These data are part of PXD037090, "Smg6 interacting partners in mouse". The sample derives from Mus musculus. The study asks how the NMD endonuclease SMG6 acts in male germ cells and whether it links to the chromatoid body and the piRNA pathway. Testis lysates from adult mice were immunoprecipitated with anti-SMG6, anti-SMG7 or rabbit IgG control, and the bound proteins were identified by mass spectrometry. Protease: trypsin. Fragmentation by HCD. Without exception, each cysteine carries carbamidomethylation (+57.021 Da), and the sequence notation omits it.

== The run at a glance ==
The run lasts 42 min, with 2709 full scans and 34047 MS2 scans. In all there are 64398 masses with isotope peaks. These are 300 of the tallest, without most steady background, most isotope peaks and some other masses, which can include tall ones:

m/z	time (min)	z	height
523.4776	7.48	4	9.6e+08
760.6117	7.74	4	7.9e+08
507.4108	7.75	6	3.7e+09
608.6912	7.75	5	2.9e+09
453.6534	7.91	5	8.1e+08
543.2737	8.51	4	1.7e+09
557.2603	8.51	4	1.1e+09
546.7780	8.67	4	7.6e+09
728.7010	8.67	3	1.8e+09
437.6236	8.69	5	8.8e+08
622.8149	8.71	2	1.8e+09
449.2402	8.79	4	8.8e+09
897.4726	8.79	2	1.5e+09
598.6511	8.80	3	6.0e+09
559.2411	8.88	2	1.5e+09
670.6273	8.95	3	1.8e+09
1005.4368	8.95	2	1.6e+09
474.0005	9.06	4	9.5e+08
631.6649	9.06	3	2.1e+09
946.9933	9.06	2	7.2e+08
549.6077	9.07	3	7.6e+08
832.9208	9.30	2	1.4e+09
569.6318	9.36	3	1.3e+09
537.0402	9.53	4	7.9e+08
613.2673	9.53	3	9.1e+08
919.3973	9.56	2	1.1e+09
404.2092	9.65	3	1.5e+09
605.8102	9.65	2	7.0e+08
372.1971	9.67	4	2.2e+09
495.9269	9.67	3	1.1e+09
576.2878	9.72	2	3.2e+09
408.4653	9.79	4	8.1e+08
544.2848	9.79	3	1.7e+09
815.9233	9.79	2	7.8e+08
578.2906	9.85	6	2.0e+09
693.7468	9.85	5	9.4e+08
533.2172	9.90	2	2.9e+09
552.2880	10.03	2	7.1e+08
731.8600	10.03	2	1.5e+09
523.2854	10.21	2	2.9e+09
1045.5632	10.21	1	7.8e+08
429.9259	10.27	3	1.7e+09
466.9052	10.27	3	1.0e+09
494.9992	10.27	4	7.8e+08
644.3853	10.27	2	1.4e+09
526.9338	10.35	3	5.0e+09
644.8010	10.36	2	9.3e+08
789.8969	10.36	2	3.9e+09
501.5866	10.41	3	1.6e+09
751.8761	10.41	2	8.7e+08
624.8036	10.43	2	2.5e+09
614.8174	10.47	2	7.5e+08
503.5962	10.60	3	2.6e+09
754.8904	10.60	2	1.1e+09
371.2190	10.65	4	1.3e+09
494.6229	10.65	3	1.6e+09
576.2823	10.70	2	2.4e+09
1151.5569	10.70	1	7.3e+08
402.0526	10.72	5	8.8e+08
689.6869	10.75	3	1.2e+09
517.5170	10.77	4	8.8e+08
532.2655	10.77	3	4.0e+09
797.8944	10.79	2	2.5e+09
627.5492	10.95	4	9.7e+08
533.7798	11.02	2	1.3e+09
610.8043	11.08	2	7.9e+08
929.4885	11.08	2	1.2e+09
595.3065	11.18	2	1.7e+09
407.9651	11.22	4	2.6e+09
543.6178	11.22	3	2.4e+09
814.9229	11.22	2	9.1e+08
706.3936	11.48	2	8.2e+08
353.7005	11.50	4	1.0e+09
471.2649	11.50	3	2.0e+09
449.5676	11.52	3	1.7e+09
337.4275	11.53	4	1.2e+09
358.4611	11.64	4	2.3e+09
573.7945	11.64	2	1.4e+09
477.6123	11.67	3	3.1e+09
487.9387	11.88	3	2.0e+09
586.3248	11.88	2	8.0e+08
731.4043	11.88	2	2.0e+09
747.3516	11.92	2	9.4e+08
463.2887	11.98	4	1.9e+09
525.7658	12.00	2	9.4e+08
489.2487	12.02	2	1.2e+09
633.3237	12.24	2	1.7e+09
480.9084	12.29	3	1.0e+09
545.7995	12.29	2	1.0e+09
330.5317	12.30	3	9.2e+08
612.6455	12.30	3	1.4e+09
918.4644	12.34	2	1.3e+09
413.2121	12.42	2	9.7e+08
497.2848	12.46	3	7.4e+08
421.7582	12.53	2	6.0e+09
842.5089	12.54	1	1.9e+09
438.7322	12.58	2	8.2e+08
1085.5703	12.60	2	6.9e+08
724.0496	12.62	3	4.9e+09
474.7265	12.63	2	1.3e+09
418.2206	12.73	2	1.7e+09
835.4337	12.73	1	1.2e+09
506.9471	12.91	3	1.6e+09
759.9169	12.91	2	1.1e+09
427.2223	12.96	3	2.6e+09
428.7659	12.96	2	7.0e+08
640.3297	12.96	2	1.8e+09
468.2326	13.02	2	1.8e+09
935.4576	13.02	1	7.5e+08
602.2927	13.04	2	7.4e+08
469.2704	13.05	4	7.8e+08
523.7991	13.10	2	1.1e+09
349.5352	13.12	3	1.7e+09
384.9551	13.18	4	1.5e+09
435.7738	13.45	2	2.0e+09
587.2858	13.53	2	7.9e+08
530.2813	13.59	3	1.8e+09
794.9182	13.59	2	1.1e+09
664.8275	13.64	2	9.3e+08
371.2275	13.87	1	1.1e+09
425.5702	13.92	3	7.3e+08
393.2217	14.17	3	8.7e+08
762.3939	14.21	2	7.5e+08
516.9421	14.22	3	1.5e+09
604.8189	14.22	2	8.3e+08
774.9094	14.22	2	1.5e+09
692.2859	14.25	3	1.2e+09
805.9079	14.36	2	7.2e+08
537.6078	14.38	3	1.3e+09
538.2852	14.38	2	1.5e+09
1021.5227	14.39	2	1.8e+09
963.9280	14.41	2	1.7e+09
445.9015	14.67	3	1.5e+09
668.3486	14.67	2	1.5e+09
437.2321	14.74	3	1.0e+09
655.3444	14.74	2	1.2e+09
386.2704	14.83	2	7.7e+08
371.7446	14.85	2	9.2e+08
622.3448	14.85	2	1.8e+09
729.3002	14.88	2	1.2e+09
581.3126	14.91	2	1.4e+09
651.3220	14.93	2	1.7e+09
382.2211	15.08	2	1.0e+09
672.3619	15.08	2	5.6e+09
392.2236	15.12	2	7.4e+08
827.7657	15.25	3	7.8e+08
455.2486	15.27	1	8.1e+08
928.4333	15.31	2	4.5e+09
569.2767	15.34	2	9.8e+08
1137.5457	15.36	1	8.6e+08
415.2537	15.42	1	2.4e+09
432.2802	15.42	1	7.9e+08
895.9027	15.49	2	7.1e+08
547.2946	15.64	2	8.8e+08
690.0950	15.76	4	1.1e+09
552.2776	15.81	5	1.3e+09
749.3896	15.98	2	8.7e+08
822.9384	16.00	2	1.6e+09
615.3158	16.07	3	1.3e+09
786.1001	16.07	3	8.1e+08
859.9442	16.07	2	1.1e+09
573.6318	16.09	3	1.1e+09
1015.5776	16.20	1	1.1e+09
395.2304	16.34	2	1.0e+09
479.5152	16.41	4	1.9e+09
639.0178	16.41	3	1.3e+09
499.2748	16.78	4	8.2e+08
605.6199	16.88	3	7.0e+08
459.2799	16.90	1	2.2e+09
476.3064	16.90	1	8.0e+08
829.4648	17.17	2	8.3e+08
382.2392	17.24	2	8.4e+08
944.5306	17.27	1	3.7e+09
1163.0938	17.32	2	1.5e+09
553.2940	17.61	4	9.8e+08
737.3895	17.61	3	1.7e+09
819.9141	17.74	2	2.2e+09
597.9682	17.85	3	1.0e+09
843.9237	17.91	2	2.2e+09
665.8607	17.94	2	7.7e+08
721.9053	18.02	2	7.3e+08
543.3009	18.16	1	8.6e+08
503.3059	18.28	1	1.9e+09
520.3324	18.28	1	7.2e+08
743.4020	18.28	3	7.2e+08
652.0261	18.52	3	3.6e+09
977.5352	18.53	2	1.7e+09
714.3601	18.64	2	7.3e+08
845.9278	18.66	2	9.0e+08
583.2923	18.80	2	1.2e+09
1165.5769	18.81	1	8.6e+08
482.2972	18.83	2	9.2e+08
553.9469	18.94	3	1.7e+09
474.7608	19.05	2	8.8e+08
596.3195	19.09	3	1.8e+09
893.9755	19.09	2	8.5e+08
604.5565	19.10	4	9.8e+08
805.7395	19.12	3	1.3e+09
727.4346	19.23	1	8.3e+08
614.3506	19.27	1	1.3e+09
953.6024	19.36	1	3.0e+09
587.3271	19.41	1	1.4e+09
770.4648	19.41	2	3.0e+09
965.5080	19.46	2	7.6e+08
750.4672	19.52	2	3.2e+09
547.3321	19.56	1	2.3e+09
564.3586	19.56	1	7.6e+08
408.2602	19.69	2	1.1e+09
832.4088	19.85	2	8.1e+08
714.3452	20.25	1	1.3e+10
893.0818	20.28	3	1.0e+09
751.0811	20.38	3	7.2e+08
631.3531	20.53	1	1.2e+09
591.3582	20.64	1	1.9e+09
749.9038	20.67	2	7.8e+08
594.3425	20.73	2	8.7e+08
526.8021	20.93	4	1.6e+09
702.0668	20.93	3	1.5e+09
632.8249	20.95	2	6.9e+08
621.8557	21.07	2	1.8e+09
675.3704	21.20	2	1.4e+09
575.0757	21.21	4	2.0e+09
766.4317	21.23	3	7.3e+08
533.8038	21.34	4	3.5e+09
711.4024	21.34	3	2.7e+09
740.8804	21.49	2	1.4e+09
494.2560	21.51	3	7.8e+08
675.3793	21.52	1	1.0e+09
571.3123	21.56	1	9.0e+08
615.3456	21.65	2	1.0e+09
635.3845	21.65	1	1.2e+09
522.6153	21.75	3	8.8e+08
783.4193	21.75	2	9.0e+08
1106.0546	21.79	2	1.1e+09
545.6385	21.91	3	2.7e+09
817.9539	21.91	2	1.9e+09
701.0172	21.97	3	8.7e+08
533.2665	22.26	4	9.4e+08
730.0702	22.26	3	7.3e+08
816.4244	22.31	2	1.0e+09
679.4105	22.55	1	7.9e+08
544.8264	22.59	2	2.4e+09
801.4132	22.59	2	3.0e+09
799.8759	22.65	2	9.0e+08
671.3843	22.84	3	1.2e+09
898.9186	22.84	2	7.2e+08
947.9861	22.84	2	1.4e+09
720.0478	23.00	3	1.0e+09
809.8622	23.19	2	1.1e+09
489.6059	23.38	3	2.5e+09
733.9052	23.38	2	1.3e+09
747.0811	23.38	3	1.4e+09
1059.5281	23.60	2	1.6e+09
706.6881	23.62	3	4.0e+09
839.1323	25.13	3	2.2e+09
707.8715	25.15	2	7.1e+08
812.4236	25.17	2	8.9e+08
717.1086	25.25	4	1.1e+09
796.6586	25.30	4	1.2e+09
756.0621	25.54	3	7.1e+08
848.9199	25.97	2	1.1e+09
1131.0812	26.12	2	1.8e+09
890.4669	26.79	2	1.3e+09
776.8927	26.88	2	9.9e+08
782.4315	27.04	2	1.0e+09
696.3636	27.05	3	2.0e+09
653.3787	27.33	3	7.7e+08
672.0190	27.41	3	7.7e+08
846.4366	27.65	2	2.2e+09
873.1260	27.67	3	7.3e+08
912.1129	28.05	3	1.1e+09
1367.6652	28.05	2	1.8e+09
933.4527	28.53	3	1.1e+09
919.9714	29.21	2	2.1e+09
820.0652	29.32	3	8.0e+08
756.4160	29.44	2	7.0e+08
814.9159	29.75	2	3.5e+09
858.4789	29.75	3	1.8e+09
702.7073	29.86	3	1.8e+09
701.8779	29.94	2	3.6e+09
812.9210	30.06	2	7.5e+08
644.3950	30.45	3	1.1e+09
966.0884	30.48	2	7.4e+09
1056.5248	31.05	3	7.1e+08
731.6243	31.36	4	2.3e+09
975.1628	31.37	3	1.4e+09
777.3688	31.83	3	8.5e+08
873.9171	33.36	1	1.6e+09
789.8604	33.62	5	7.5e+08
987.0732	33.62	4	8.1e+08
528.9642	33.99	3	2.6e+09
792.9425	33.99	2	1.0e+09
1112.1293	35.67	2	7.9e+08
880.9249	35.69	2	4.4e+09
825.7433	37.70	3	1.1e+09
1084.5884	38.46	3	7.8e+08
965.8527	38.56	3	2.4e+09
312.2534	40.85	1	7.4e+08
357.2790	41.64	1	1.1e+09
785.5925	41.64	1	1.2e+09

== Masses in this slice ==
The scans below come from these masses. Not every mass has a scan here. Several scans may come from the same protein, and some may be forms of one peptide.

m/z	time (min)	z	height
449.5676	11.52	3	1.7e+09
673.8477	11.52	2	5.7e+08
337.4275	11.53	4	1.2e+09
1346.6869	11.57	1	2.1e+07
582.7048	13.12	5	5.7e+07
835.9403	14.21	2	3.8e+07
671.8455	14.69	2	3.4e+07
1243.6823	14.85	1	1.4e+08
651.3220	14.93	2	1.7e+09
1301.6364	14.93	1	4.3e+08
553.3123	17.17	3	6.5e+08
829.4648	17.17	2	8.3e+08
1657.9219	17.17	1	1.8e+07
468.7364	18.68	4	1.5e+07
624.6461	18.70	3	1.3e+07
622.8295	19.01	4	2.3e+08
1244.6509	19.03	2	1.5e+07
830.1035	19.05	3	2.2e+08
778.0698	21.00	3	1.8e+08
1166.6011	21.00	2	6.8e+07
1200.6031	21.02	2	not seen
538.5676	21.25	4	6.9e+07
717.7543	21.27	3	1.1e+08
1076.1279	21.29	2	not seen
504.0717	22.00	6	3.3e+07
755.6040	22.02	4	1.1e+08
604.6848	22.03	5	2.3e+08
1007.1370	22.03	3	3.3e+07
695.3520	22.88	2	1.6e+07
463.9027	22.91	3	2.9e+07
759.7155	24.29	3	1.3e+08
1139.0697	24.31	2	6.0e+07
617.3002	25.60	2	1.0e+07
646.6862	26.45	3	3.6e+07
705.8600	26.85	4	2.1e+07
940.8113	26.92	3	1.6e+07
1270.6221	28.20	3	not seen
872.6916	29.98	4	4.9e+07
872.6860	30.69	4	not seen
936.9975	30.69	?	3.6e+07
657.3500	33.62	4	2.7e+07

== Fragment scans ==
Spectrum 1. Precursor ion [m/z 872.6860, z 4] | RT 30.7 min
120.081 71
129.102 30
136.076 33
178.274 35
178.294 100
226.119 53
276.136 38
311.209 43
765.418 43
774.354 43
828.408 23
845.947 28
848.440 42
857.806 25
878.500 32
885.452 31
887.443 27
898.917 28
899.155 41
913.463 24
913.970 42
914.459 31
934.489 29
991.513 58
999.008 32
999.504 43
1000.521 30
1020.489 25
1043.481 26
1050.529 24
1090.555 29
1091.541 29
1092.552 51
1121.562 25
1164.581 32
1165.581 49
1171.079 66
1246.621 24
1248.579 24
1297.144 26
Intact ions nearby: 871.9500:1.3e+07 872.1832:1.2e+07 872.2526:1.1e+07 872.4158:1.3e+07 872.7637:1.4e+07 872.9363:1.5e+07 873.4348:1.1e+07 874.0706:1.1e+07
What each peak is: 774.35 (y7), 887.44 (y8 +I), 1000.52 (y9 +I), 913.97 (y16^2), 1121.56 (y20^2), 1297.14 (y23^2 +TYS), 1050.53 (y29^3), 226.12 (b3 +GPA), 1246.62 (b13), 1171.08 (b23-H2O^2), 120.08 (imm. F), 136.08 (imm. Y)
Call: GPAIGIDLGTTYSCVGVFQ(+0.98)HGKVEIIANDQGNR (confidence 0.50); or GPAIGIDLGTTYSCVGVFQHGKVEIIANDQGNR selected as M+1 (confidence 0.20)
Deamidation and a 13C precursor both add about 1 Da.

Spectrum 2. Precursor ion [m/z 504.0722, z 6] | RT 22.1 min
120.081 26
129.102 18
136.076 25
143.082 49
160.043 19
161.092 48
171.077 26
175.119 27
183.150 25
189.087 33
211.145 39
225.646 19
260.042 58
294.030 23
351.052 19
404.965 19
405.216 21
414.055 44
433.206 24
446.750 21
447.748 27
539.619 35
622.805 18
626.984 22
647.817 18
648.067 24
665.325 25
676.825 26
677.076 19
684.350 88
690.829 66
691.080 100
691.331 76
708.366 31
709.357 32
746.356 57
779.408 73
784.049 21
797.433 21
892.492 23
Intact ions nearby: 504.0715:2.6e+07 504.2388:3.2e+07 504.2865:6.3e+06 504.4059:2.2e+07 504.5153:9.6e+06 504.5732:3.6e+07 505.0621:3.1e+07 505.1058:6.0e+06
What each peak is: 175.12 (y1 +R), 225.65 (y3^2 +FK), 708.37 (y5 +EE), 779.41 (y6 +A), 892.49 (y7 +L), 446.75 (y7^2), 539.62 (y13^3), 626.98 (y15^3 +FD), 665.33 (y16^3 +D), 746.36 (y19^3 +GGE), 784.05 (y20^3 +L), 189.09 (b2 +ST), 171.08 (b2-H2O), 161.09 (a2), 405.22 (internal EFK), 120.08 (imm. F)
Call: STAGDTHLGGEDFDNRMVSHLAEEFKR (confidence 0.90)

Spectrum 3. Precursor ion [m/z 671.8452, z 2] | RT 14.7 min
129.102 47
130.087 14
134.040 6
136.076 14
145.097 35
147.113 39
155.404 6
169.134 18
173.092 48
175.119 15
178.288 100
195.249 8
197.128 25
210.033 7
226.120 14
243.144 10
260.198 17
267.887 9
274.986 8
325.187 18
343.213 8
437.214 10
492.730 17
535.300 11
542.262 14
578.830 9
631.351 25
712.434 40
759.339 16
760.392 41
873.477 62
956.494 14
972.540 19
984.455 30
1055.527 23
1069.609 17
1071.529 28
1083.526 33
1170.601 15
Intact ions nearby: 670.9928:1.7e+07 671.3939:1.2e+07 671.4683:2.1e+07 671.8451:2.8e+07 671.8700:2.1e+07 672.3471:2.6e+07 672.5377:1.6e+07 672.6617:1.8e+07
What each peak is: 147.11 (y1 +K), 712.43 (y6), 956.49 (y8 +DE), 1071.53 (y9 +D), 1170.60 (y10 +V), 173.09 (b2 +TA), 129.10 (y1-H2O), 130.09 (y1-NH3), 145.10 (a2), 325.19 (internal PLN)
Call: TAVDDEPLNLQK (confidence 0.90)

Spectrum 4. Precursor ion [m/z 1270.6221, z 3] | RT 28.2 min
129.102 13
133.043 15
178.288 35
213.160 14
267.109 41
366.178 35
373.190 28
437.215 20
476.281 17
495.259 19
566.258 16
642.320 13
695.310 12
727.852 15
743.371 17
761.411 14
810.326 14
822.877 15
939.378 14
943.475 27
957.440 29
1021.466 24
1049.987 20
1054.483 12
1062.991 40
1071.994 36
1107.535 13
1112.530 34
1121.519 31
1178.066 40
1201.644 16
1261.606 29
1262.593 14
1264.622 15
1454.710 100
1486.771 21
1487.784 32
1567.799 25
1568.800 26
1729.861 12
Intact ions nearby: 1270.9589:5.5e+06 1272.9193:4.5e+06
What each peak is: 495.26 (y4), 642.32 (y5 +F), 743.37 (y6 +T), 943.48 (y8 +SI), 1454.71 (y13), 727.85 (y13^2), 1567.80 (y14 +L), 213.16 (b2 +IV), 373.19 (b3 +C), 957.44 (b16^2), 1021.47 (b17^2 +Q), 1071.99 (b18^2 +T), 1121.52 (b19^2 +V), 1178.07 (b20^2 +L), 129.10 (y1-H2O), 1062.99 (b18-H2O^2), 1112.53 (b19-H2O^2), 1264.62 (prec-NH3^3), 133.04 (imm. C(cam)), 1568.80 (y14 isotope)
Call: IVCLGEDDQDRFSHLQQTVLPEGLDSITFYNAK selected as M+1 (confidence 0.90)

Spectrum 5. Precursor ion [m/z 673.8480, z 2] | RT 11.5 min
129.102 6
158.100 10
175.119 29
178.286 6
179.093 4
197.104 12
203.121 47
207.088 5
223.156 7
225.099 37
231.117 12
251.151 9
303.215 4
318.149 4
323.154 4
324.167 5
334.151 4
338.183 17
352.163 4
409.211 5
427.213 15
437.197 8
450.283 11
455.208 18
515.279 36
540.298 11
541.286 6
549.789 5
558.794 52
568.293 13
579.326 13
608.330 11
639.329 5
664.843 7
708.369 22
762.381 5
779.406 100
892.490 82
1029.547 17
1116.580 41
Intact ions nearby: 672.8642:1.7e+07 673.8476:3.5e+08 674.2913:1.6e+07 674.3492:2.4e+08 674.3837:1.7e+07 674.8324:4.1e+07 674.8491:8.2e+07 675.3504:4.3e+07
Against scan 2, the neutral mass is about 1672.71 Da lighter. Recurring here: that scan's y1, y5, y6 and y7.
What each peak is: 175.12 (y1 +R), 303.22 (y2 +K), 450.28 (y3 +F), 579.33 (y4 +E), 708.37 (y5 +E), 779.41 (y6 +A), 892.49 (y7 +L), 1029.55 (y8 +H), 515.28 (y8^2), 1116.58 (y9 +S), 558.79 (y9^2), 608.33 (y10^2 +V), 231.12 (b2 +MV), 318.15 (b3 +S), 455.21 (b4 +H), 568.29 (b5 +L), 639.33 (b6 +A), 762.38 (y6-NH3), 549.79 (y9-H2O^2), 437.20 (b4-H2O), 203.12 (a2), 427.21 (a4), 540.30 (a5), 664.84 (prec-H2O^2), 197.10 (internal SH-CO), 207.09 (internal SH-H2O), 223.16 (internal HL-CO), 225.10 (internal SH), 251.15 (internal HL), 324.17 (internal VSH), 338.18 (internal SHL)
Call: MVSHLAEEFKR (confidence 0.99)

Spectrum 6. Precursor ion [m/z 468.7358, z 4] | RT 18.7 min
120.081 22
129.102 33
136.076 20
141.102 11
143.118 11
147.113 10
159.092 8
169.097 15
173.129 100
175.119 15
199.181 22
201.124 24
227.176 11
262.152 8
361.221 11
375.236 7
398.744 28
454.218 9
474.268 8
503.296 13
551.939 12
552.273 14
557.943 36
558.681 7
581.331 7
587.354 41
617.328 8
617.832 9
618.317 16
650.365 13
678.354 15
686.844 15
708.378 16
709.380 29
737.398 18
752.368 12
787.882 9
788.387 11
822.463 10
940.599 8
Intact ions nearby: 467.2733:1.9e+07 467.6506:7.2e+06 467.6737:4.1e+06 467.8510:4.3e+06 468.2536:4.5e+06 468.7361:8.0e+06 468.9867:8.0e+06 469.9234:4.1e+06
What each peak is: 175.12 (y1 +R), 375.24 (y3 +VT), 503.30 (y4 +Q), 650.37 (y5 +F), 737.40 (y6 +S), 618.32 (y10^2), 686.84 (y11^2 +H), 752.37 (y12^2 +M), 787.88 (y13^2 +A), 557.94 (y14^3 +P), 201.12 (b2 +TV), 173.13 (a2), 141.10 (internal PA-CO), 169.10 (internal PA), 120.08 (imm. F), 788.39 (y13^2 isotope)
Call: TVPAMHFVDHSFQVTR (confidence 0.99)

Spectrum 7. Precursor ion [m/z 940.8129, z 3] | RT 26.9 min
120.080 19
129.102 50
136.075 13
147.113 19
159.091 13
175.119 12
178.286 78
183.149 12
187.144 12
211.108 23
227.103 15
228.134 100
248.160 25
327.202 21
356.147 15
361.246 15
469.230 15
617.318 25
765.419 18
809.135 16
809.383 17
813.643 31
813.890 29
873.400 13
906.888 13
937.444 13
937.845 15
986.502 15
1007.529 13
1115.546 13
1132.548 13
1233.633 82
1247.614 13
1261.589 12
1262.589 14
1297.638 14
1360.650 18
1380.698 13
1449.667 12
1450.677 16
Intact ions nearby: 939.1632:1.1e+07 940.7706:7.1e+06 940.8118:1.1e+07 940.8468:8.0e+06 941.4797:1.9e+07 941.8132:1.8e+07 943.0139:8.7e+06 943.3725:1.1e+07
What each peak is: 147.11 (y1 +K), 248.16 (y2 +T), 361.25 (y3 +L), 765.42 (y7), 1007.53 (y9 +EI), 1233.63 (y11 +PE), 617.32 (y11^2), 1380.70 (y12 +F), 1247.61 (y21^2), 228.13 (b2 +VQ), 327.20 (b3 +V), 1115.55 (b19^2), 129.10 (y1-H2O), 211.11 (b2-NH3), 227.10 (internal PE), 356.15 (internal PEE), 469.23 (internal PEEI), 120.08 (imm. F), 136.08 (imm. Y)
Call: VQVEYKGEMKTFFPEEISSMVLTK (confidence 0.90)

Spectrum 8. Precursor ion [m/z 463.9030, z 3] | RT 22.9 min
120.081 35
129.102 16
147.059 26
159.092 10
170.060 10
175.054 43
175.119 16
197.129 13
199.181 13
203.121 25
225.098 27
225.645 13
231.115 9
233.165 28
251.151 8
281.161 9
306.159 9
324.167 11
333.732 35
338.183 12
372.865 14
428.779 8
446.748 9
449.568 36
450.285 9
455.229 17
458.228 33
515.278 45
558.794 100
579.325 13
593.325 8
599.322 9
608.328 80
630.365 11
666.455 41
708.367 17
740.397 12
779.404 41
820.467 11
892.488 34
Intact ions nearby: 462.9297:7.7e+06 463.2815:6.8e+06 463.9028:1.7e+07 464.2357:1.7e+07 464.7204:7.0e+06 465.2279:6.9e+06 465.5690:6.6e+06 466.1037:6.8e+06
Compared with scan 5, this peptide measures about 43.01 Da heavier. Recurring here: that scan's y3, y4, y5, y6, y7, y8^2, y9^2 and y10^2.
What each peak is: 175.12 (y1 +R), 450.29 (y3 +FK), 225.65 (y3^2), 579.33 (y4 +E), 708.37 (y5 +E), 779.40 (y6 +A), 892.49 (y7 +L), 446.75 (y7^2), 515.28 (y8^2 +H), 558.79 (y9^2 +S), 372.87 (y9^3), 608.33 (y10^2 +V), 175.05 (b1 +(+43.01)-M), 281.16 (y4-H2O^2), 599.32 (y10-H2O^2), 147.06 (a1), 458.23 (prec-NH3^3), 225.10 (internal SH), 251.15 (internal HL), 324.17 (internal VSH), 338.18 (internal SHL), 120.08 (imm. F)
Call: (+43.01)-MVSHLAEEFKR (confidence 0.90)

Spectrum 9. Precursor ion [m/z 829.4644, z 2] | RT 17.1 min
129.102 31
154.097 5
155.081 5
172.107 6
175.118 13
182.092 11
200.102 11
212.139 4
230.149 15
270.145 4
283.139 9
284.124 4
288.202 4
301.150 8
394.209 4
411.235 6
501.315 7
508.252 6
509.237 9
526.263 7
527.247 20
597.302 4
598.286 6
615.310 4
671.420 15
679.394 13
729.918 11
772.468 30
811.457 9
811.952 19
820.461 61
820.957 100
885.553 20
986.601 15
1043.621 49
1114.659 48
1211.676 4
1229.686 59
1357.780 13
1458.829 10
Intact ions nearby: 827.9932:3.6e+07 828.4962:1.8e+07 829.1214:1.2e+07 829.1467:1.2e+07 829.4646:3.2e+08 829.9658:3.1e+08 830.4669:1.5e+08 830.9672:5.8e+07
What each peak is: 175.12 (y1 +R), 288.20 (y2 +L), 501.32 (y4 +NV), 671.42 (y6 +GL), 772.47 (y7 +T), 885.55 (y8 +I), 986.60 (y9 +T), 1043.62 (y10 +G), 1114.66 (y11 +A), 1229.69 (y12 +D), 1357.78 (y13 +K), 679.39 (y13^2), 1458.83 (y14 +T), 729.92 (y14^2), 200.10 (b2 +QA), 301.15 (b3 +T), 615.31 (b6 +KDA), 1211.68 (y12-H2O), 182.09 (b2-H2O), 283.14 (b3-H2O), 284.12 (b3-NH3), 411.24 (b4-H2O), 526.26 (b5-H2O), 527.25 (b5-NH3), 597.30 (b6-H2O), 598.29 (b6-NH3), 172.11 (a2), 820.46 (prec-H2O^2), 820.96 (prec-NH3^2), 212.14 (internal TK-H2O), 230.15 (internal TK)
Call: QATKDAGTITGLNVLR (confidence 0.99)

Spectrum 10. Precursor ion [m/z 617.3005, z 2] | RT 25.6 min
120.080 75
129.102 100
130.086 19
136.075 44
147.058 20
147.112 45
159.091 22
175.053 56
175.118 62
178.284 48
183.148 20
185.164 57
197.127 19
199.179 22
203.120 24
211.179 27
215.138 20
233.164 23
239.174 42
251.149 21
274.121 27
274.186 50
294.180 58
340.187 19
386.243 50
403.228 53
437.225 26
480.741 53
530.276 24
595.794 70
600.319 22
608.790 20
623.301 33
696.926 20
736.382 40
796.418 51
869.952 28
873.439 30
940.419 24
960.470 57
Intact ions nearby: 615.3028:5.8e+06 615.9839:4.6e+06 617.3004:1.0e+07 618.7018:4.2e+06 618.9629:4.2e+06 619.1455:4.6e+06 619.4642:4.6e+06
Compared with scan 8, the neutral mass is about 156.10 Da lighter. The peaks in common include that scan's b1. Moved by the same mass, divided by the ion's charge: that scan's y3 to 294.18 (y2 here), y6 to 623.30 (y5 here), y7 to 736.38 (y6 here), y8^2 to 437.23 (y7^2 here), y9^2 to 480.74 (y8^2 here).
What each peak is: 147.11 (y1 +K), 294.18 (y2 +F), 623.30 (y5 +AEE), 736.38 (y6 +L), 873.44 (y7 +H), 437.23 (y7^2), 960.47 (y8 +S), 480.74 (y8^2), 530.28 (y9^2 +V), 175.05 (b1 +(+43.01)-M), 274.12 (b2 +V), 940.42 (b8), 129.10 (y1-H2O), 130.09 (y1-NH3), 147.06 (a1), 608.79 (prec-NH3^2), 120.08 (imm. F)
Call: (+43.01)-MVSHLAEEFK (confidence 0.85)

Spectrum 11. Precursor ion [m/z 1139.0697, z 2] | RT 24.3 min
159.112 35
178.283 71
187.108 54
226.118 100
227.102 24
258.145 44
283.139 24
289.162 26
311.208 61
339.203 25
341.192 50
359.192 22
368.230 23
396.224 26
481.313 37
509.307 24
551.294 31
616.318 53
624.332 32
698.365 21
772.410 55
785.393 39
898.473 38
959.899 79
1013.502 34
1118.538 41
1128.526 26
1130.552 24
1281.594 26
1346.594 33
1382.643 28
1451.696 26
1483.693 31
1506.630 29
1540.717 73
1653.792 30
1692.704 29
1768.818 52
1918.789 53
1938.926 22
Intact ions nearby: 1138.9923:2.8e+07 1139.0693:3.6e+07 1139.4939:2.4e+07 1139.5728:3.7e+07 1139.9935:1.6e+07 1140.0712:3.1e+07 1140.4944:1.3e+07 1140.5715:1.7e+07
What each peak is: 341.19 (y3 +HGK), 616.32 (y5 +FQ), 772.41 (y7 +GV), 1118.54 (y10 +SCV), 1281.59 (y11 +Y), 1382.64 (y12 +T), 1483.69 (y13 +T), 1540.72 (y14 +G), 1653.79 (y15 +L), 1768.82 (y16 +D), 1938.93 (y18 +GI), 226.12 (b3 +GPA), 339.20 (b4 +I), 396.22 (b5 +G), 509.31 (b6 +I), 624.33 (b7 +D), 187.11 (y2-NH3), 698.37 (y6-NH3), 311.21 (a4), 368.23 (a5), 481.31 (a6), 1130.55 (prec-NH3^2)
Call: GPAIGIDLGTTYSCVGVFQHGK (confidence 0.99)
Likely interfering peptide: SVATPEGECSMDDLSFYVNR [z=2] - 258.15 (b3), 289.16 (y2), 359.19 (b4), 551.29 (y4), 785.39 (y6), 898.47 (y7), 1013.50 (y8), 1128.53 (y9), 1346.59 (y11), 1506.63 (y12), 1692.70 (y14), 1918.79 (y16)

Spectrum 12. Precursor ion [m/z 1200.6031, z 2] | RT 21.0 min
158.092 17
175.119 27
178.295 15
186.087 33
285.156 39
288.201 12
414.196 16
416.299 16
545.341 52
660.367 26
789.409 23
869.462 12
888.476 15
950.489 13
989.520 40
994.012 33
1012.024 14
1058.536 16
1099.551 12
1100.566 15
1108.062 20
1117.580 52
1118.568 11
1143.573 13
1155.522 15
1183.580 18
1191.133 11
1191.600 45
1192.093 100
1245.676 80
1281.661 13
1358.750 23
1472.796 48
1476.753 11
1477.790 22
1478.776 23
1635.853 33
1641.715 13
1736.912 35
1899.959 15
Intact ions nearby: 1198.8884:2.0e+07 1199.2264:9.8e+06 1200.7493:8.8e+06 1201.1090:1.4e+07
What each peak is: 175.12 (y1 +R), 288.20 (y2 +L), 416.30 (y3 +K), 545.34 (y4 +E), 660.37 (y5 +D), 789.41 (y6 +E), 888.48 (y7 +V), 989.52 (y8 +T), 1117.58 (y9 +Q), 1245.68 (y10 +K), 1358.75 (y11 +I), 1472.80 (y12 +N), 1635.85 (y13 +Y), 1736.91 (y14 +T), 1899.96 (y15 +Y), 950.49 (y15^2), 994.01 (y16^2 +S), 1058.54 (y17^2 +E), 1108.06 (y18^2 +V), 1143.57 (y19^2 +A), 186.09 (b2 +NA), 285.16 (b3 +V), 414.20 (b4 +E), 1155.52 (b10), 1100.57 (y9-NH3), 1099.55 (y18-NH3^2), 158.09 (a2), 1191.60 (prec-H2O^2), 1192.09 (prec-NH3^2)
Call: NAVESYTYNIKQTVEDEKLR (confidence 0.99)

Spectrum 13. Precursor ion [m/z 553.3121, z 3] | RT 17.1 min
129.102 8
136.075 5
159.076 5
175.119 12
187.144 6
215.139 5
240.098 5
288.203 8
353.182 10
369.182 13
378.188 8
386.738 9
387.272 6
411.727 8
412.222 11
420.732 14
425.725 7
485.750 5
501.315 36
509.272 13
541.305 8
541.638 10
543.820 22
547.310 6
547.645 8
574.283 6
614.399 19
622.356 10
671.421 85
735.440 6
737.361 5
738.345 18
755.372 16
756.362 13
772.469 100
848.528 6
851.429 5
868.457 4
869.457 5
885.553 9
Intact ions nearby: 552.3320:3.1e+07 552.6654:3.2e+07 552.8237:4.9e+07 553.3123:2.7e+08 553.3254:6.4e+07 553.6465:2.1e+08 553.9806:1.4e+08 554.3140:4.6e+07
Same neutral mass as scan 9, in a different charge state and at about the same time. Shared peaks include scan 9's y1, y2, y4, y6, y7 and y8.
What each peak is: 175.12 (y1 +R), 288.20 (y2 +L), 387.27 (y3 +V), 501.32 (y4 +N), 614.40 (y5 +L), 671.42 (y6 +G), 772.47 (y7 +T), 386.74 (y7^2), 885.55 (y8 +I), 412.22 (b4-NH3), 755.37 (b8-H2O), 378.19 (b8-H2O^2), 868.46 (b9-H2O), 485.75 (b10-NH3^2), 547.31 (prec-H2O^3), 159.08 (internal GT), 187.14 (internal TI-CO), 215.14 (internal TI), 547.65 (prec-H2O^3 isotope), 869.46 (b9-H2O isotope)
Call: QATKDAGTITGLNVLR (confidence 0.99)

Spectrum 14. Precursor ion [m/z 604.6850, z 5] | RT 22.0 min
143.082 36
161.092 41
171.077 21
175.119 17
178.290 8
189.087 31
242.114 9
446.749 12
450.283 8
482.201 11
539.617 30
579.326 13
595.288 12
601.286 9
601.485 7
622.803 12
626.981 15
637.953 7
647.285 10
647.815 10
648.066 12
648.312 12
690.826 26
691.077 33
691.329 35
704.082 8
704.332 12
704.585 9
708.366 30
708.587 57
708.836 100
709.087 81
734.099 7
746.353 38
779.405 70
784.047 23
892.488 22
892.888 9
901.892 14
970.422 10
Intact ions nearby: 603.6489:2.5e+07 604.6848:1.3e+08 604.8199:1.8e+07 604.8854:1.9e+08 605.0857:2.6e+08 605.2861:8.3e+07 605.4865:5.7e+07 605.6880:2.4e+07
The same neutral mass as scan 2, at another charge and at about the same time. Shared peaks include scan 2's y5, y6, y7, y7^2, y13^3, y15^3, y19^3 and y20^3.
What each peak is: 175.12 (y1 +R), 450.28 (y3 +FK), 579.33 (y4 +E), 708.37 (y5 +E), 779.41 (y6 +A), 892.49 (y7 +L), 446.75 (y7^2), 539.62 (y13^3), 626.98 (y15^3 +FD), 746.35 (y19^3), 784.05 (y20^3 +L), 189.09 (b2 +ST), 171.08 (b2-H2O), 242.11 (b3-H2O), 161.09 (a2), 601.29 (prec-NH3^5), 601.49 (prec-NH3^5 isotope)
Call: STAGDTHLGGEDFDNRMVSHLAEEFKR (confidence 0.90)

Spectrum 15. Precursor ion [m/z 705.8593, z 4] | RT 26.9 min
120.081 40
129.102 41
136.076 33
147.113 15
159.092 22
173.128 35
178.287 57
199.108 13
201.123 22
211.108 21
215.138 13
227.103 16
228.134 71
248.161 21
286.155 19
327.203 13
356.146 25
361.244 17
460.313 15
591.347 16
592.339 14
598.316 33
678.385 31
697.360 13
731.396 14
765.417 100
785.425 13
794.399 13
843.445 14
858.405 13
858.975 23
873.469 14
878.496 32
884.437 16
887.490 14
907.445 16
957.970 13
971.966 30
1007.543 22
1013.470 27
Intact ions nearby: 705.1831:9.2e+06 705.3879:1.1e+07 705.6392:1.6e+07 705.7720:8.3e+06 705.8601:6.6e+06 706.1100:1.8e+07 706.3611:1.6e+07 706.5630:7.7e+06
The same neutral mass as scan 7, in a different charge state and at about the same time. Recurring here: that scan's b2, b3, y1, y2, y3, y7 and y9.
What each peak is: 147.11 (y1 +K), 248.16 (y2 +T), 361.24 (y3 +L), 460.31 (y4 +V), 678.39 (y6 +SM), 765.42 (y7 +S), 878.50 (y8 +I), 1007.54 (y9 +E), 228.13 (b2 +VQ), 327.20 (b3 +V), 794.40 (b13^2), 907.45 (b15^2 +PE), 971.97 (b16^2 +E), 129.10 (y1-H2O), 211.11 (b2-NH3), 173.13 (internal IS-CO), 199.11 (internal PE-CO), 201.12 (internal IS), 215.14 (internal LT), 227.10 (internal PE), 356.15 (internal PEE), 120.08 (imm. F), 136.08 (imm. Y)
Call: VQVEYKGEMKTFFPEEISSMVLTK (confidence 0.99)

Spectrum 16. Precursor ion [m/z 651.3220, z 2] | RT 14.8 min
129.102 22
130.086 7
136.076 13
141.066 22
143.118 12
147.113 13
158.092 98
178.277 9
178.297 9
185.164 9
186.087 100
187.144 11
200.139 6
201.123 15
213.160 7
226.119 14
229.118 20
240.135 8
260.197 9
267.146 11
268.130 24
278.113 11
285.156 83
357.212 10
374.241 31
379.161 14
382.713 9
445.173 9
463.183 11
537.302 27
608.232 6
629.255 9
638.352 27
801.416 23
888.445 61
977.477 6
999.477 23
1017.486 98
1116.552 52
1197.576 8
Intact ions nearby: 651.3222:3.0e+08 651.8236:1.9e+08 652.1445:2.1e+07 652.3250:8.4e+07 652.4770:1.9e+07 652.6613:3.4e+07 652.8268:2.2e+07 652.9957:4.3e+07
Relative to scan 12, the neutral mass is about 1098.56 Da lighter. The peaks in common include that scan's b2 and b3. Shifted by that mass: that scan's y10 to 147.11 (y1 here), y12 to 374.24 (y3 here), y13 to 537.30 (y4 here), y14 to 638.35 (y5 here).
What each peak is: 147.11 (y1 +K), 260.20 (y2 +I), 374.24 (y3 +N), 537.30 (y4 +Y), 638.35 (y5 +T), 801.42 (y6 +Y), 888.45 (y7 +S), 1017.49 (y8 +E), 1116.55 (y9 +V), 186.09 (b2 +NA), 285.16 (b3 +V), 129.10 (y1-H2O), 130.09 (y1-NH3), 357.21 (y3-NH3), 999.48 (y8-H2O), 267.15 (b3-H2O), 268.13 (b3-NH3), 158.09 (a2), 201.12 (internal VE-CO), 229.12 (internal VE), 278.11 (internal YN), 379.16 (internal TYN), 136.08 (imm. Y)
Call: NAVESYTYNIK (confidence 0.99)

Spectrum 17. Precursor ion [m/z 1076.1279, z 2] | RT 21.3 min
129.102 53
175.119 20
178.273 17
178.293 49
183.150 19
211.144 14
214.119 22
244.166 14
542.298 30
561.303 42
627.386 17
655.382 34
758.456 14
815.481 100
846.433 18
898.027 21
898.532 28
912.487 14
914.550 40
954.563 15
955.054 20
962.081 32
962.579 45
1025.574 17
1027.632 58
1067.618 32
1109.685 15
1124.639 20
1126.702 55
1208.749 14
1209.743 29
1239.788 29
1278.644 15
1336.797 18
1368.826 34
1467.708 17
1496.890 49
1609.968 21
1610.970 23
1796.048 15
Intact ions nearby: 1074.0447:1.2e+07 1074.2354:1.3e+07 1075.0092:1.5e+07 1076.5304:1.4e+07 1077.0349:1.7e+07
What each peak is: 244.17 (y2 +PK), 758.46 (y7), 815.48 (y8 +G), 914.55 (y9 +V), 1027.63 (y10 +L), 1126.70 (y11 +V), 1239.79 (y12 +I), 1368.83 (y13 +E), 1496.89 (y14 +Q), 1609.97 (y15 +I), 898.03 (y17^2 +GQ), 962.08 (y18^2 +K), 542.30 (b5), 655.38 (b6 +I), 912.49 (b8 +QE), 1025.57 (b9 +I), 1124.64 (b10 +V), 1336.80 (b12 +LV), 954.56 (b18^2), 129.10 (y1-H2O), 1109.69 (y11-NH3), 627.39 (a6), 1067.62 (prec-NH3^2), 183.15 (internal IP-CO), 211.14 (internal IP), 214.12 (internal VGG), 898.53 (y17^2 isotope), 962.58 (y18^2 isotope), 1610.97 (y15 isotope)
Call: LDKGQIQEIVLVGGSTRIPK (confidence 0.99)

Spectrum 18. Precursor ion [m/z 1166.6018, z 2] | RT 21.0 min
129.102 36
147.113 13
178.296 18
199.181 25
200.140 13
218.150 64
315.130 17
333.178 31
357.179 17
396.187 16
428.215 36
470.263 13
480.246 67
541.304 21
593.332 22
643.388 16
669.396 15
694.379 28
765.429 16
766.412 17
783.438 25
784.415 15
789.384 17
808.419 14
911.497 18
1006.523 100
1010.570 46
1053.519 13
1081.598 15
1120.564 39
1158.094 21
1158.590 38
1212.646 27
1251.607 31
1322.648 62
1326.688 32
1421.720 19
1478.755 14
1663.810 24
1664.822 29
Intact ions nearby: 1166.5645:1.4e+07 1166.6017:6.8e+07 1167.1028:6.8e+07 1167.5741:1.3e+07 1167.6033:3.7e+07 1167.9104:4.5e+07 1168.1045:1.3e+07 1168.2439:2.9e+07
What each peak is: 147.11 (y1 +K), 218.15 (y2 +A), 333.18 (y3 +D), 480.25 (y4 +F), 593.33 (y5 +I), 694.38 (y6 +T), 808.42 (y7 +N), 1006.52 (y9 +PT), 1120.56 (y10 +N), 1251.61 (y11 +M), 1322.65 (y12 +A), 1421.72 (y13 +V), 1663.81 (y15 +NQ), 1053.52 (y20^2), 470.26 (b5), 541.30 (b6 +A), 669.40 (b7 +K), 783.44 (b8 +N), 911.50 (b9 +Q), 1010.57 (b10 +V), 1081.60 (b11 +A), 1212.65 (b12 +M), 1326.69 (b13 +N), 129.10 (y1-H2O), 200.14 (y2-H2O), 765.43 (b8-H2O), 766.41 (b8-NH3), 199.18 (a2), 1158.09 (prec-NH3^2), 315.13 (internal GDAA), 357.18 (internal IGDA), 1158.59 (prec-NH3^2 isotope), 1664.82 (y15 isotope)
Call: LIGDAAKNQVAMNPTNTIFDAK (confidence 0.99)

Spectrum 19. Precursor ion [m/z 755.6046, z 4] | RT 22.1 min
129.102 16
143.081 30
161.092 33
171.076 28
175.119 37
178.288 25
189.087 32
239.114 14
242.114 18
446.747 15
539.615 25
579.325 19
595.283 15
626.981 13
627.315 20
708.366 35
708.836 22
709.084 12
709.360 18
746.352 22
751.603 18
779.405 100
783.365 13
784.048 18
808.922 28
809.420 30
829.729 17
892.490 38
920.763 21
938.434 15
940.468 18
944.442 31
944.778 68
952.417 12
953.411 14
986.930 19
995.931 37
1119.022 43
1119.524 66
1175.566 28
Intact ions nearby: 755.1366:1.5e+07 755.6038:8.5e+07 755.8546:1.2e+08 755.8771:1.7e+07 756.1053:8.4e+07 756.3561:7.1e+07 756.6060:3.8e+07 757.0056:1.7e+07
Same neutral mass as scan 2, in a different charge state and at about the same time. The peaks in common include scan 2's y5, y6, y7, y7^2, y13^3, y15^3, y19^3 and y20^3.
What each peak is: 175.12 (y1 +R), 579.33 (y4 +EFK), 708.37 (y5 +E), 779.41 (y6 +A), 892.49 (y7 +L), 446.75 (y7^2), 808.92 (y13^2), 539.62 (y13^3), 626.98 (y15^3 +FD), 1119.02 (y19^2), 746.35 (y19^3), 1175.57 (y20^2 +L), 784.05 (y20^3), 829.73 (y21^3 +H), 920.76 (y24^3 +GDT), 944.44 (y25^3 +A), 189.09 (b2 +ST), 783.37 (b8), 952.42 (b18^2), 995.93 (b19^2 +S), 171.08 (b2-H2O), 242.11 (b3-H2O), 986.93 (b19-H2O^2), 161.09 (a2), 239.11 (internal TH), 627.32 (y15^3 isotope), 809.42 (y13^2 isotope), 944.78 (y25^3 isotope), 1119.52 (y19^2 isotope)
Call: STAGDTHLGGEDFDNRMVSHLAEEFKR (confidence 0.99)

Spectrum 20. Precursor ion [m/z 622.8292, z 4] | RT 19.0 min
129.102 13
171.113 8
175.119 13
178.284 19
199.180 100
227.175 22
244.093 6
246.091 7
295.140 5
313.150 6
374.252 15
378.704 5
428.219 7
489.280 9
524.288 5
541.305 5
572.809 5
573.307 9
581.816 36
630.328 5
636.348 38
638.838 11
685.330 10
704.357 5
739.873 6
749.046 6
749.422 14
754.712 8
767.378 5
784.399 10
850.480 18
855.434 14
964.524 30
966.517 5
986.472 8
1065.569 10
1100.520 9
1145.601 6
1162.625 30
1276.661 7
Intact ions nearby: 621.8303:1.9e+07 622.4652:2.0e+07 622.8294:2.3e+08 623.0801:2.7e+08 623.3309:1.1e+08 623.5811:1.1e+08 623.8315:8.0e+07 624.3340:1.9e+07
Against scan 18, the neutral mass is about 156.10 Da heavier. Recurring here: that scan's b6. Moved by the same mass: scan 18's y2 to 374.25 (y3 here), y3 to 489.28 (y4 here), y4 to 636.35 (y5 here), y6 to 850.48 (y7 here), y7 to 964.52 (y8 here).
What each peak is: 175.12 (y1 +R), 374.25 (y3 +AK), 489.28 (y4 +D), 636.35 (y5 +F), 850.48 (y7 +TI), 964.52 (y8 +N), 1065.57 (y9 +T), 1162.63 (y10 +P), 581.82 (y10^2), 1276.66 (y11 +N), 638.84 (y11^2), 704.36 (y12^2 +M), 739.87 (y13^2 +A), 754.71 (y21^3), 227.18 (b2 +LI), 541.31 (b6), 524.29 (y9-H2O^2), 1145.60 (y10-NH3), 572.81 (y10-H2O^2), 573.31 (y10-NH3^2), 630.33 (y11-NH3^2), 199.18 (a2), 171.11 (internal IG), 244.09 (internal GDA), 246.09 (internal MN), 295.14 (internal NPT-H2O), 313.15 (internal NPT)
Call: LIGDAAKNQVAMNPTNTIFDAKR (confidence 0.99)

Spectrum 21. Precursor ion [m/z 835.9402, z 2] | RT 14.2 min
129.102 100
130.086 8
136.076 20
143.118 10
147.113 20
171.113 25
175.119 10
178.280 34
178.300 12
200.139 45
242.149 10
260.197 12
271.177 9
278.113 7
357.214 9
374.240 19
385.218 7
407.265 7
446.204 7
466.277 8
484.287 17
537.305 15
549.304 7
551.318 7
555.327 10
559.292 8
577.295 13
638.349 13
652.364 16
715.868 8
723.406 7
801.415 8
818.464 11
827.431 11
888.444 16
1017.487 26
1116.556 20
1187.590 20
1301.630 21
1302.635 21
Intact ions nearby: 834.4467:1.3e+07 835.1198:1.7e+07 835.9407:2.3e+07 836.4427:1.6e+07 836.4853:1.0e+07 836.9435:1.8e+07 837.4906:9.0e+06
Compared with scan 16, this peptide measures about 369.24 Da heavier. The peaks in common include scan 16's y2, y3, y4, y5, y6, y7, y8 and y9. Shifted by that mass: scan 16's b2 to 555.33 (b6 here).
What each peak is: 147.11 (y1 +K), 260.20 (y2 +I), 374.24 (y3 +N), 537.31 (y4 +Y), 638.35 (y5 +T), 801.42 (y6 +Y), 888.44 (y7 +S), 1017.49 (y8 +E), 1116.56 (y9 +V), 1187.59 (y10 +A), 1301.63 (y11 +N), 171.11 (b2 +VA), 242.15 (b3 +A), 484.29 (b5 +KN), 555.33 (b6 +A), 129.10 (y1-H2O), 130.09 (y1-NH3), 357.21 (y3-NH3), 466.28 (b5-H2O), 143.12 (a2), 827.43 (prec-NH3^2), 200.14 (internal AK), 271.18 (internal AAK), 278.11 (internal YN), 385.22 (internal AAKN), 136.08 (imm. Y), 1302.64 (y11 isotope)
Call: VAAKNAVESYTYNIK (confidence 0.99)

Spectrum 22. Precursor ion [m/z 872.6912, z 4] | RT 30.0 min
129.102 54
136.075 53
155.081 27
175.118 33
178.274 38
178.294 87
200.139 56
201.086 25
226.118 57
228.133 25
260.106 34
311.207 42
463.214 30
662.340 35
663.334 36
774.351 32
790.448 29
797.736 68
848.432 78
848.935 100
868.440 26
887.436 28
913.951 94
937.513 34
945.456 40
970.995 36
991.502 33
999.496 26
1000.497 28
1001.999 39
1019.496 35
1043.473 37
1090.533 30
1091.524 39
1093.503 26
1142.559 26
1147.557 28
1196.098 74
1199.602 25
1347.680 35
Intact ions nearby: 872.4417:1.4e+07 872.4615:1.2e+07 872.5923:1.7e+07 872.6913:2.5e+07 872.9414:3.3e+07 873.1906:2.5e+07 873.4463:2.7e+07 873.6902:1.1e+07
What each peak is: -
Call: no confident match

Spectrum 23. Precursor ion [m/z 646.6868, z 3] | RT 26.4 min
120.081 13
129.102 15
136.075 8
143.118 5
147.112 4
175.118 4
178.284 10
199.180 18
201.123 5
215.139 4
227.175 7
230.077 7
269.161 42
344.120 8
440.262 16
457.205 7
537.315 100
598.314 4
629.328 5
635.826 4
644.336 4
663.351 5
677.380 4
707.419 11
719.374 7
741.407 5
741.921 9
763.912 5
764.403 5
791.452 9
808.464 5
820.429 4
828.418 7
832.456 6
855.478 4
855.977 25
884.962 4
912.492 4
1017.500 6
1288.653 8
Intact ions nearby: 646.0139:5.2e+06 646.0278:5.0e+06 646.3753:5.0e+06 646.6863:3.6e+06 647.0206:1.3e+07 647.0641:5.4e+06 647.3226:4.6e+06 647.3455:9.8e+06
What each peak is: 175.12 (y1 +R), 440.26 (y4 +PAP), 537.32 (y5 +P), 269.16 (y5^2), 707.42 (y7 +GI), 808.46 (y8 +T), 230.08 (b2 +DN), 344.12 (b3 +N), 457.21 (b4 +L), 1017.50 (b9), 1288.65 (b12 +LTG), 635.83 (b12-H2O^2), 199.18 (internal LL-CO), 215.14 (internal LT), 227.18 (internal LL), 120.08 (imm. F)
Call: DNNLLGKFDLTGIPPAPR (confidence 0.99)

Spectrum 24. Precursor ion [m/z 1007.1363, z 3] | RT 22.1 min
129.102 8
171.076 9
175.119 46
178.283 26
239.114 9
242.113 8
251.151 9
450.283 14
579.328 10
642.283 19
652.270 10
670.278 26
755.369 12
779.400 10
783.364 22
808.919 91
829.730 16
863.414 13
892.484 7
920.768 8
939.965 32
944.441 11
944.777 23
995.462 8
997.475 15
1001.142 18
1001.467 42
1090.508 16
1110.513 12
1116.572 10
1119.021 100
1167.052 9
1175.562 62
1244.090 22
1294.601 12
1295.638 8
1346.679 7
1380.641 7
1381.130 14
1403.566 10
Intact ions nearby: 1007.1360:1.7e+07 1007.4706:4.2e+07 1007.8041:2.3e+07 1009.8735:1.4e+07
Same neutral mass as scan 14, at another charge and at about the same time. Shared peaks include that scan's y1, y3, y4, y6 and y7.
What each peak is: 175.12 (y1 +R), 450.28 (y3 +FK), 579.33 (y4 +E), 779.40 (y6 +AE), 892.48 (y7 +L), 1116.57 (y9 +SH), 1346.68 (y11 +MV), 808.92 (y13^2 +NR), 939.97 (y15^2 +FD), 997.48 (y16^2 +D), 1090.51 (y18^2 +GE), 1119.02 (y19^2 +G), 1175.56 (y20^2 +L), 1244.09 (y21^2 +H), 1294.60 (y22^2 +T), 1380.64 (y24^2 +GD), 920.77 (y24^3), 944.44 (y25^3 +A), 670.28 (b7), 783.36 (b8 +L), 1403.57 (b14), 1110.51 (y19-NH3^2), 1167.05 (y20-NH3^2), 171.08 (b2-H2O), 242.11 (b3-H2O), 652.27 (b7-H2O), 642.28 (a7), 755.37 (a8), 1001.14 (prec-H2O^3), 1001.47 (prec-NH3^3), 239.11 (internal TH), 251.15 (internal HL), 944.78 (y25^3 isotope)
Call: STAGDTHLGGEDFDNRMVSHLAEEFKR (confidence 0.99)

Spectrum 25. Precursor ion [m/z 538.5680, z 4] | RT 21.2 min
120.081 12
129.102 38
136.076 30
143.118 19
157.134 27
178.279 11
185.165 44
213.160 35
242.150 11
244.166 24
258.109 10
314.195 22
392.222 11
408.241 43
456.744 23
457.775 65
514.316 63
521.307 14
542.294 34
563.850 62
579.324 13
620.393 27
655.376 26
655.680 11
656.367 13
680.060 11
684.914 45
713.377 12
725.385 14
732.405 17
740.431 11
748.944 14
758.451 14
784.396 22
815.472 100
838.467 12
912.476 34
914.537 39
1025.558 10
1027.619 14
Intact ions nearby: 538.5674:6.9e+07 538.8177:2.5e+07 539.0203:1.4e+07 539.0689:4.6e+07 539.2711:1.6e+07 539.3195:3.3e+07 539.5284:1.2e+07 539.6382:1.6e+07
The same neutral mass as scan 17, in a different charge state and at about the same time. Recurring here: scan 17's b6, b8, b9, y2, y7, y8, y9 and y10.
What each peak is: 244.17 (y2 +PK), 758.45 (y7), 815.47 (y8 +G), 408.24 (y8^2), 914.54 (y9 +V), 457.78 (y9^2), 1027.62 (y10 +L), 514.32 (y10^2), 563.85 (y11^2 +V), 620.39 (y12^2 +I), 684.91 (y13^2 +E), 748.94 (y14^2 +Q), 680.06 (y19^3), 542.29 (b5), 655.38 (b6 +I), 392.22 (b7^2 +Q), 912.48 (b8 +E), 456.74 (b8^2), 1025.56 (b9 +I), 129.10 (y1-H2O), 185.17 (internal IV-CO), 213.16 (internal IV), 242.15 (internal QI), 258.11 (internal QE)
Call: LDKGQIQEIVLVGGSTRIPK (confidence 0.99)

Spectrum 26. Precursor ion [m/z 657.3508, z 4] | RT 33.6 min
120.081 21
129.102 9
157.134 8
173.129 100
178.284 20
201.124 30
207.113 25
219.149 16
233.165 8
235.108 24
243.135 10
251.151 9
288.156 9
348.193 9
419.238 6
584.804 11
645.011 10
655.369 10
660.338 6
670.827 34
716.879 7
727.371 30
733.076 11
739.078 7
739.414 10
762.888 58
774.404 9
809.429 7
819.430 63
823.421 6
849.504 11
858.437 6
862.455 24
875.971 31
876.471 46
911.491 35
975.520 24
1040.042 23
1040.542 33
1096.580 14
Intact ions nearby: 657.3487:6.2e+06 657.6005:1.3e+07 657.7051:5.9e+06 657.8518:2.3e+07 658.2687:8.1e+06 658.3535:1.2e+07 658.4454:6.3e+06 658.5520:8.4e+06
What each peak is: 419.24 (y3 +PFR), 655.37 (y5 +HV), 1040.54 (y8 +NRD), 584.80 (y9^2 +Q), 670.83 (y11^2 +GD), 727.37 (y12^2 +L), 762.89 (y13^2 +A), 819.43 (y14^2 +I), 875.97 (y15^2 +I), 911.49 (y16^2 +A), 975.52 (y17^2 +Q), 1040.04 (y18^2 +E), 1096.58 (y19^2 +L), 809.43 (y21^3 +SF), 201.12 (b2 +SL), 288.16 (b3 +S), 858.44 (b8-H2O), 173.13 (a2), 207.11 (internal SF-CO), 235.11 (internal SF), 243.14 (internal LE), 348.19 (internal LSF), 120.08 (imm. F), 876.47 (y15^2 isotope)
Call: SLSFLEQAIIALGDQNRDHVPFR (confidence 0.99)

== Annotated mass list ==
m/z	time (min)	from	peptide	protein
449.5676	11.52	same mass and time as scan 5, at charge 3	MVSHLAEEFKR	Hspa2
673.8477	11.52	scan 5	MVSHLAEEFKR	Hspa2
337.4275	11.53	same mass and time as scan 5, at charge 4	MVSHLAEEFKR	Hspa2
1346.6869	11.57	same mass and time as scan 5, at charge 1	MVSHLAEEFKR	Hspa2
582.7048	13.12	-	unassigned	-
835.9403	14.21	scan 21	VAAKNAVESYTYNIK	Hspa2
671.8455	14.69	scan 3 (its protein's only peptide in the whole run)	TAVDDEPLNLQK	Gtsf2 (rests on one peptide)
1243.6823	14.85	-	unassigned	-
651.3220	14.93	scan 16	NAVESYTYNIK	Hspa2
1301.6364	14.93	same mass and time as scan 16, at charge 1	NAVESYTYNIK	Hspa2
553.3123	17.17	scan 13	QATKDAGTITGLNVLR	Hspa2
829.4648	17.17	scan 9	QATKDAGTITGLNVLR	Hspa2
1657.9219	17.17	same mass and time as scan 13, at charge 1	QATKDAGTITGLNVLR	Hspa2
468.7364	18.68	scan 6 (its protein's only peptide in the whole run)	TVPAMHFVDHSFQVTR	Zpbp2 (rests on one peptide)
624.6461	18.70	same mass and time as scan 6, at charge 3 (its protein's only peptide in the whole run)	TVPAMHFVDHSFQVTR	Zpbp2 (rests on one peptide)
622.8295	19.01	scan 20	LIGDAAKNQVAMNPTNTIFDAKR	Hspa2
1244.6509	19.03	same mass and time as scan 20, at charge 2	LIGDAAKNQVAMNPTNTIFDAKR	Hspa2
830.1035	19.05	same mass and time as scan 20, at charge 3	LIGDAAKNQVAMNPTNTIFDAKR	Hspa2
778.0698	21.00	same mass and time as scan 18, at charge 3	LIGDAAKNQVAMNPTNTIFDAK	Hspa2
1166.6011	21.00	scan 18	LIGDAAKNQVAMNPTNTIFDAK	Hspa2
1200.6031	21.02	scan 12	NAVESYTYNIKQTVEDEKLR	Hspa2
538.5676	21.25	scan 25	LDKGQIQEIVLVGGSTRIPK	Hspa2
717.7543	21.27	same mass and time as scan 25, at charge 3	LDKGQIQEIVLVGGSTRIPK	Hspa2
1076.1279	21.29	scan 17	LDKGQIQEIVLVGGSTRIPK	Hspa2
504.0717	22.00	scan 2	STAGDTHLGGEDFDNRMVSHLAEEFKR	Hspa2
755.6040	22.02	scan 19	STAGDTHLGGEDFDNRMVSHLAEEFKR	Hspa2
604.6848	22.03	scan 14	STAGDTHLGGEDFDNRMVSHLAEEFKR	Hspa2
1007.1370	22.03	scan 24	STAGDTHLGGEDFDNRMVSHLAEEFKR	Hspa2
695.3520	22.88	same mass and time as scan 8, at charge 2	(+43.01)-MVSHLAEEFKR	Hspa2
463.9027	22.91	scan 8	(+43.01)-MVSHLAEEFKR	Hspa2
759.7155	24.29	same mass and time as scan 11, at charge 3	GPAIGIDLGTTYSCVGVFQHGK	Hspa2
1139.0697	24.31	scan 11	GPAIGIDLGTTYSCVGVFQHGK	Hspa2
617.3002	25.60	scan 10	(+43.01)-MVSHLAEEFK	Hspa2
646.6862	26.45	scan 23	DNNLLGKFDLTGIPPAPR	Hspa2
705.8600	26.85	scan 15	VQVEYKGEMKTFFPEEISSMVLTK	Hspa2
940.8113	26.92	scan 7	VQVEYKGEMKTFFPEEISSMVLTK	Hspa2
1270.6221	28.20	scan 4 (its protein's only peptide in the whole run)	IVCLGEDDQDRFSHLQQTVLPEGLDSITFYNAK selected as M+1	Kif9 (rests on one peptide)
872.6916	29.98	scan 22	unassigned	-
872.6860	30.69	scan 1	GPAIGIDLGTTYSCVGVFQ(+0.98)HGKVEIIANDQGNR (only a guess)	Hspa2, if the peptide is right
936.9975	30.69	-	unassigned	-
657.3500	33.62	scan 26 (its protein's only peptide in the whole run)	SLSFLEQAIIALGDQNRDHVPFR	Kif9 (rests on one peptide)

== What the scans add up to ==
- Scans 2, 5, 7, 8, 9, 10, 11, 12, 13, 14, 15, 16, 17, 18, 19, 20, 21, 23, 24 and 25: 13 peptides of Heat shock-related 70 kDa protein 2 (Hspa2, P17156). These scans cover residues 5-26, 51-73, 104-127, 157-172, 224-250, 329-348, 455-472 and 539-562 of its 633 residues. Scan 1 may belong here too.
- Scans 4 and 26: 2 peptides of Kinesin-like protein KIF9 (Kif9, Q9WV04). These scans cover residues 271-293 and 736-768 of its 790 residues.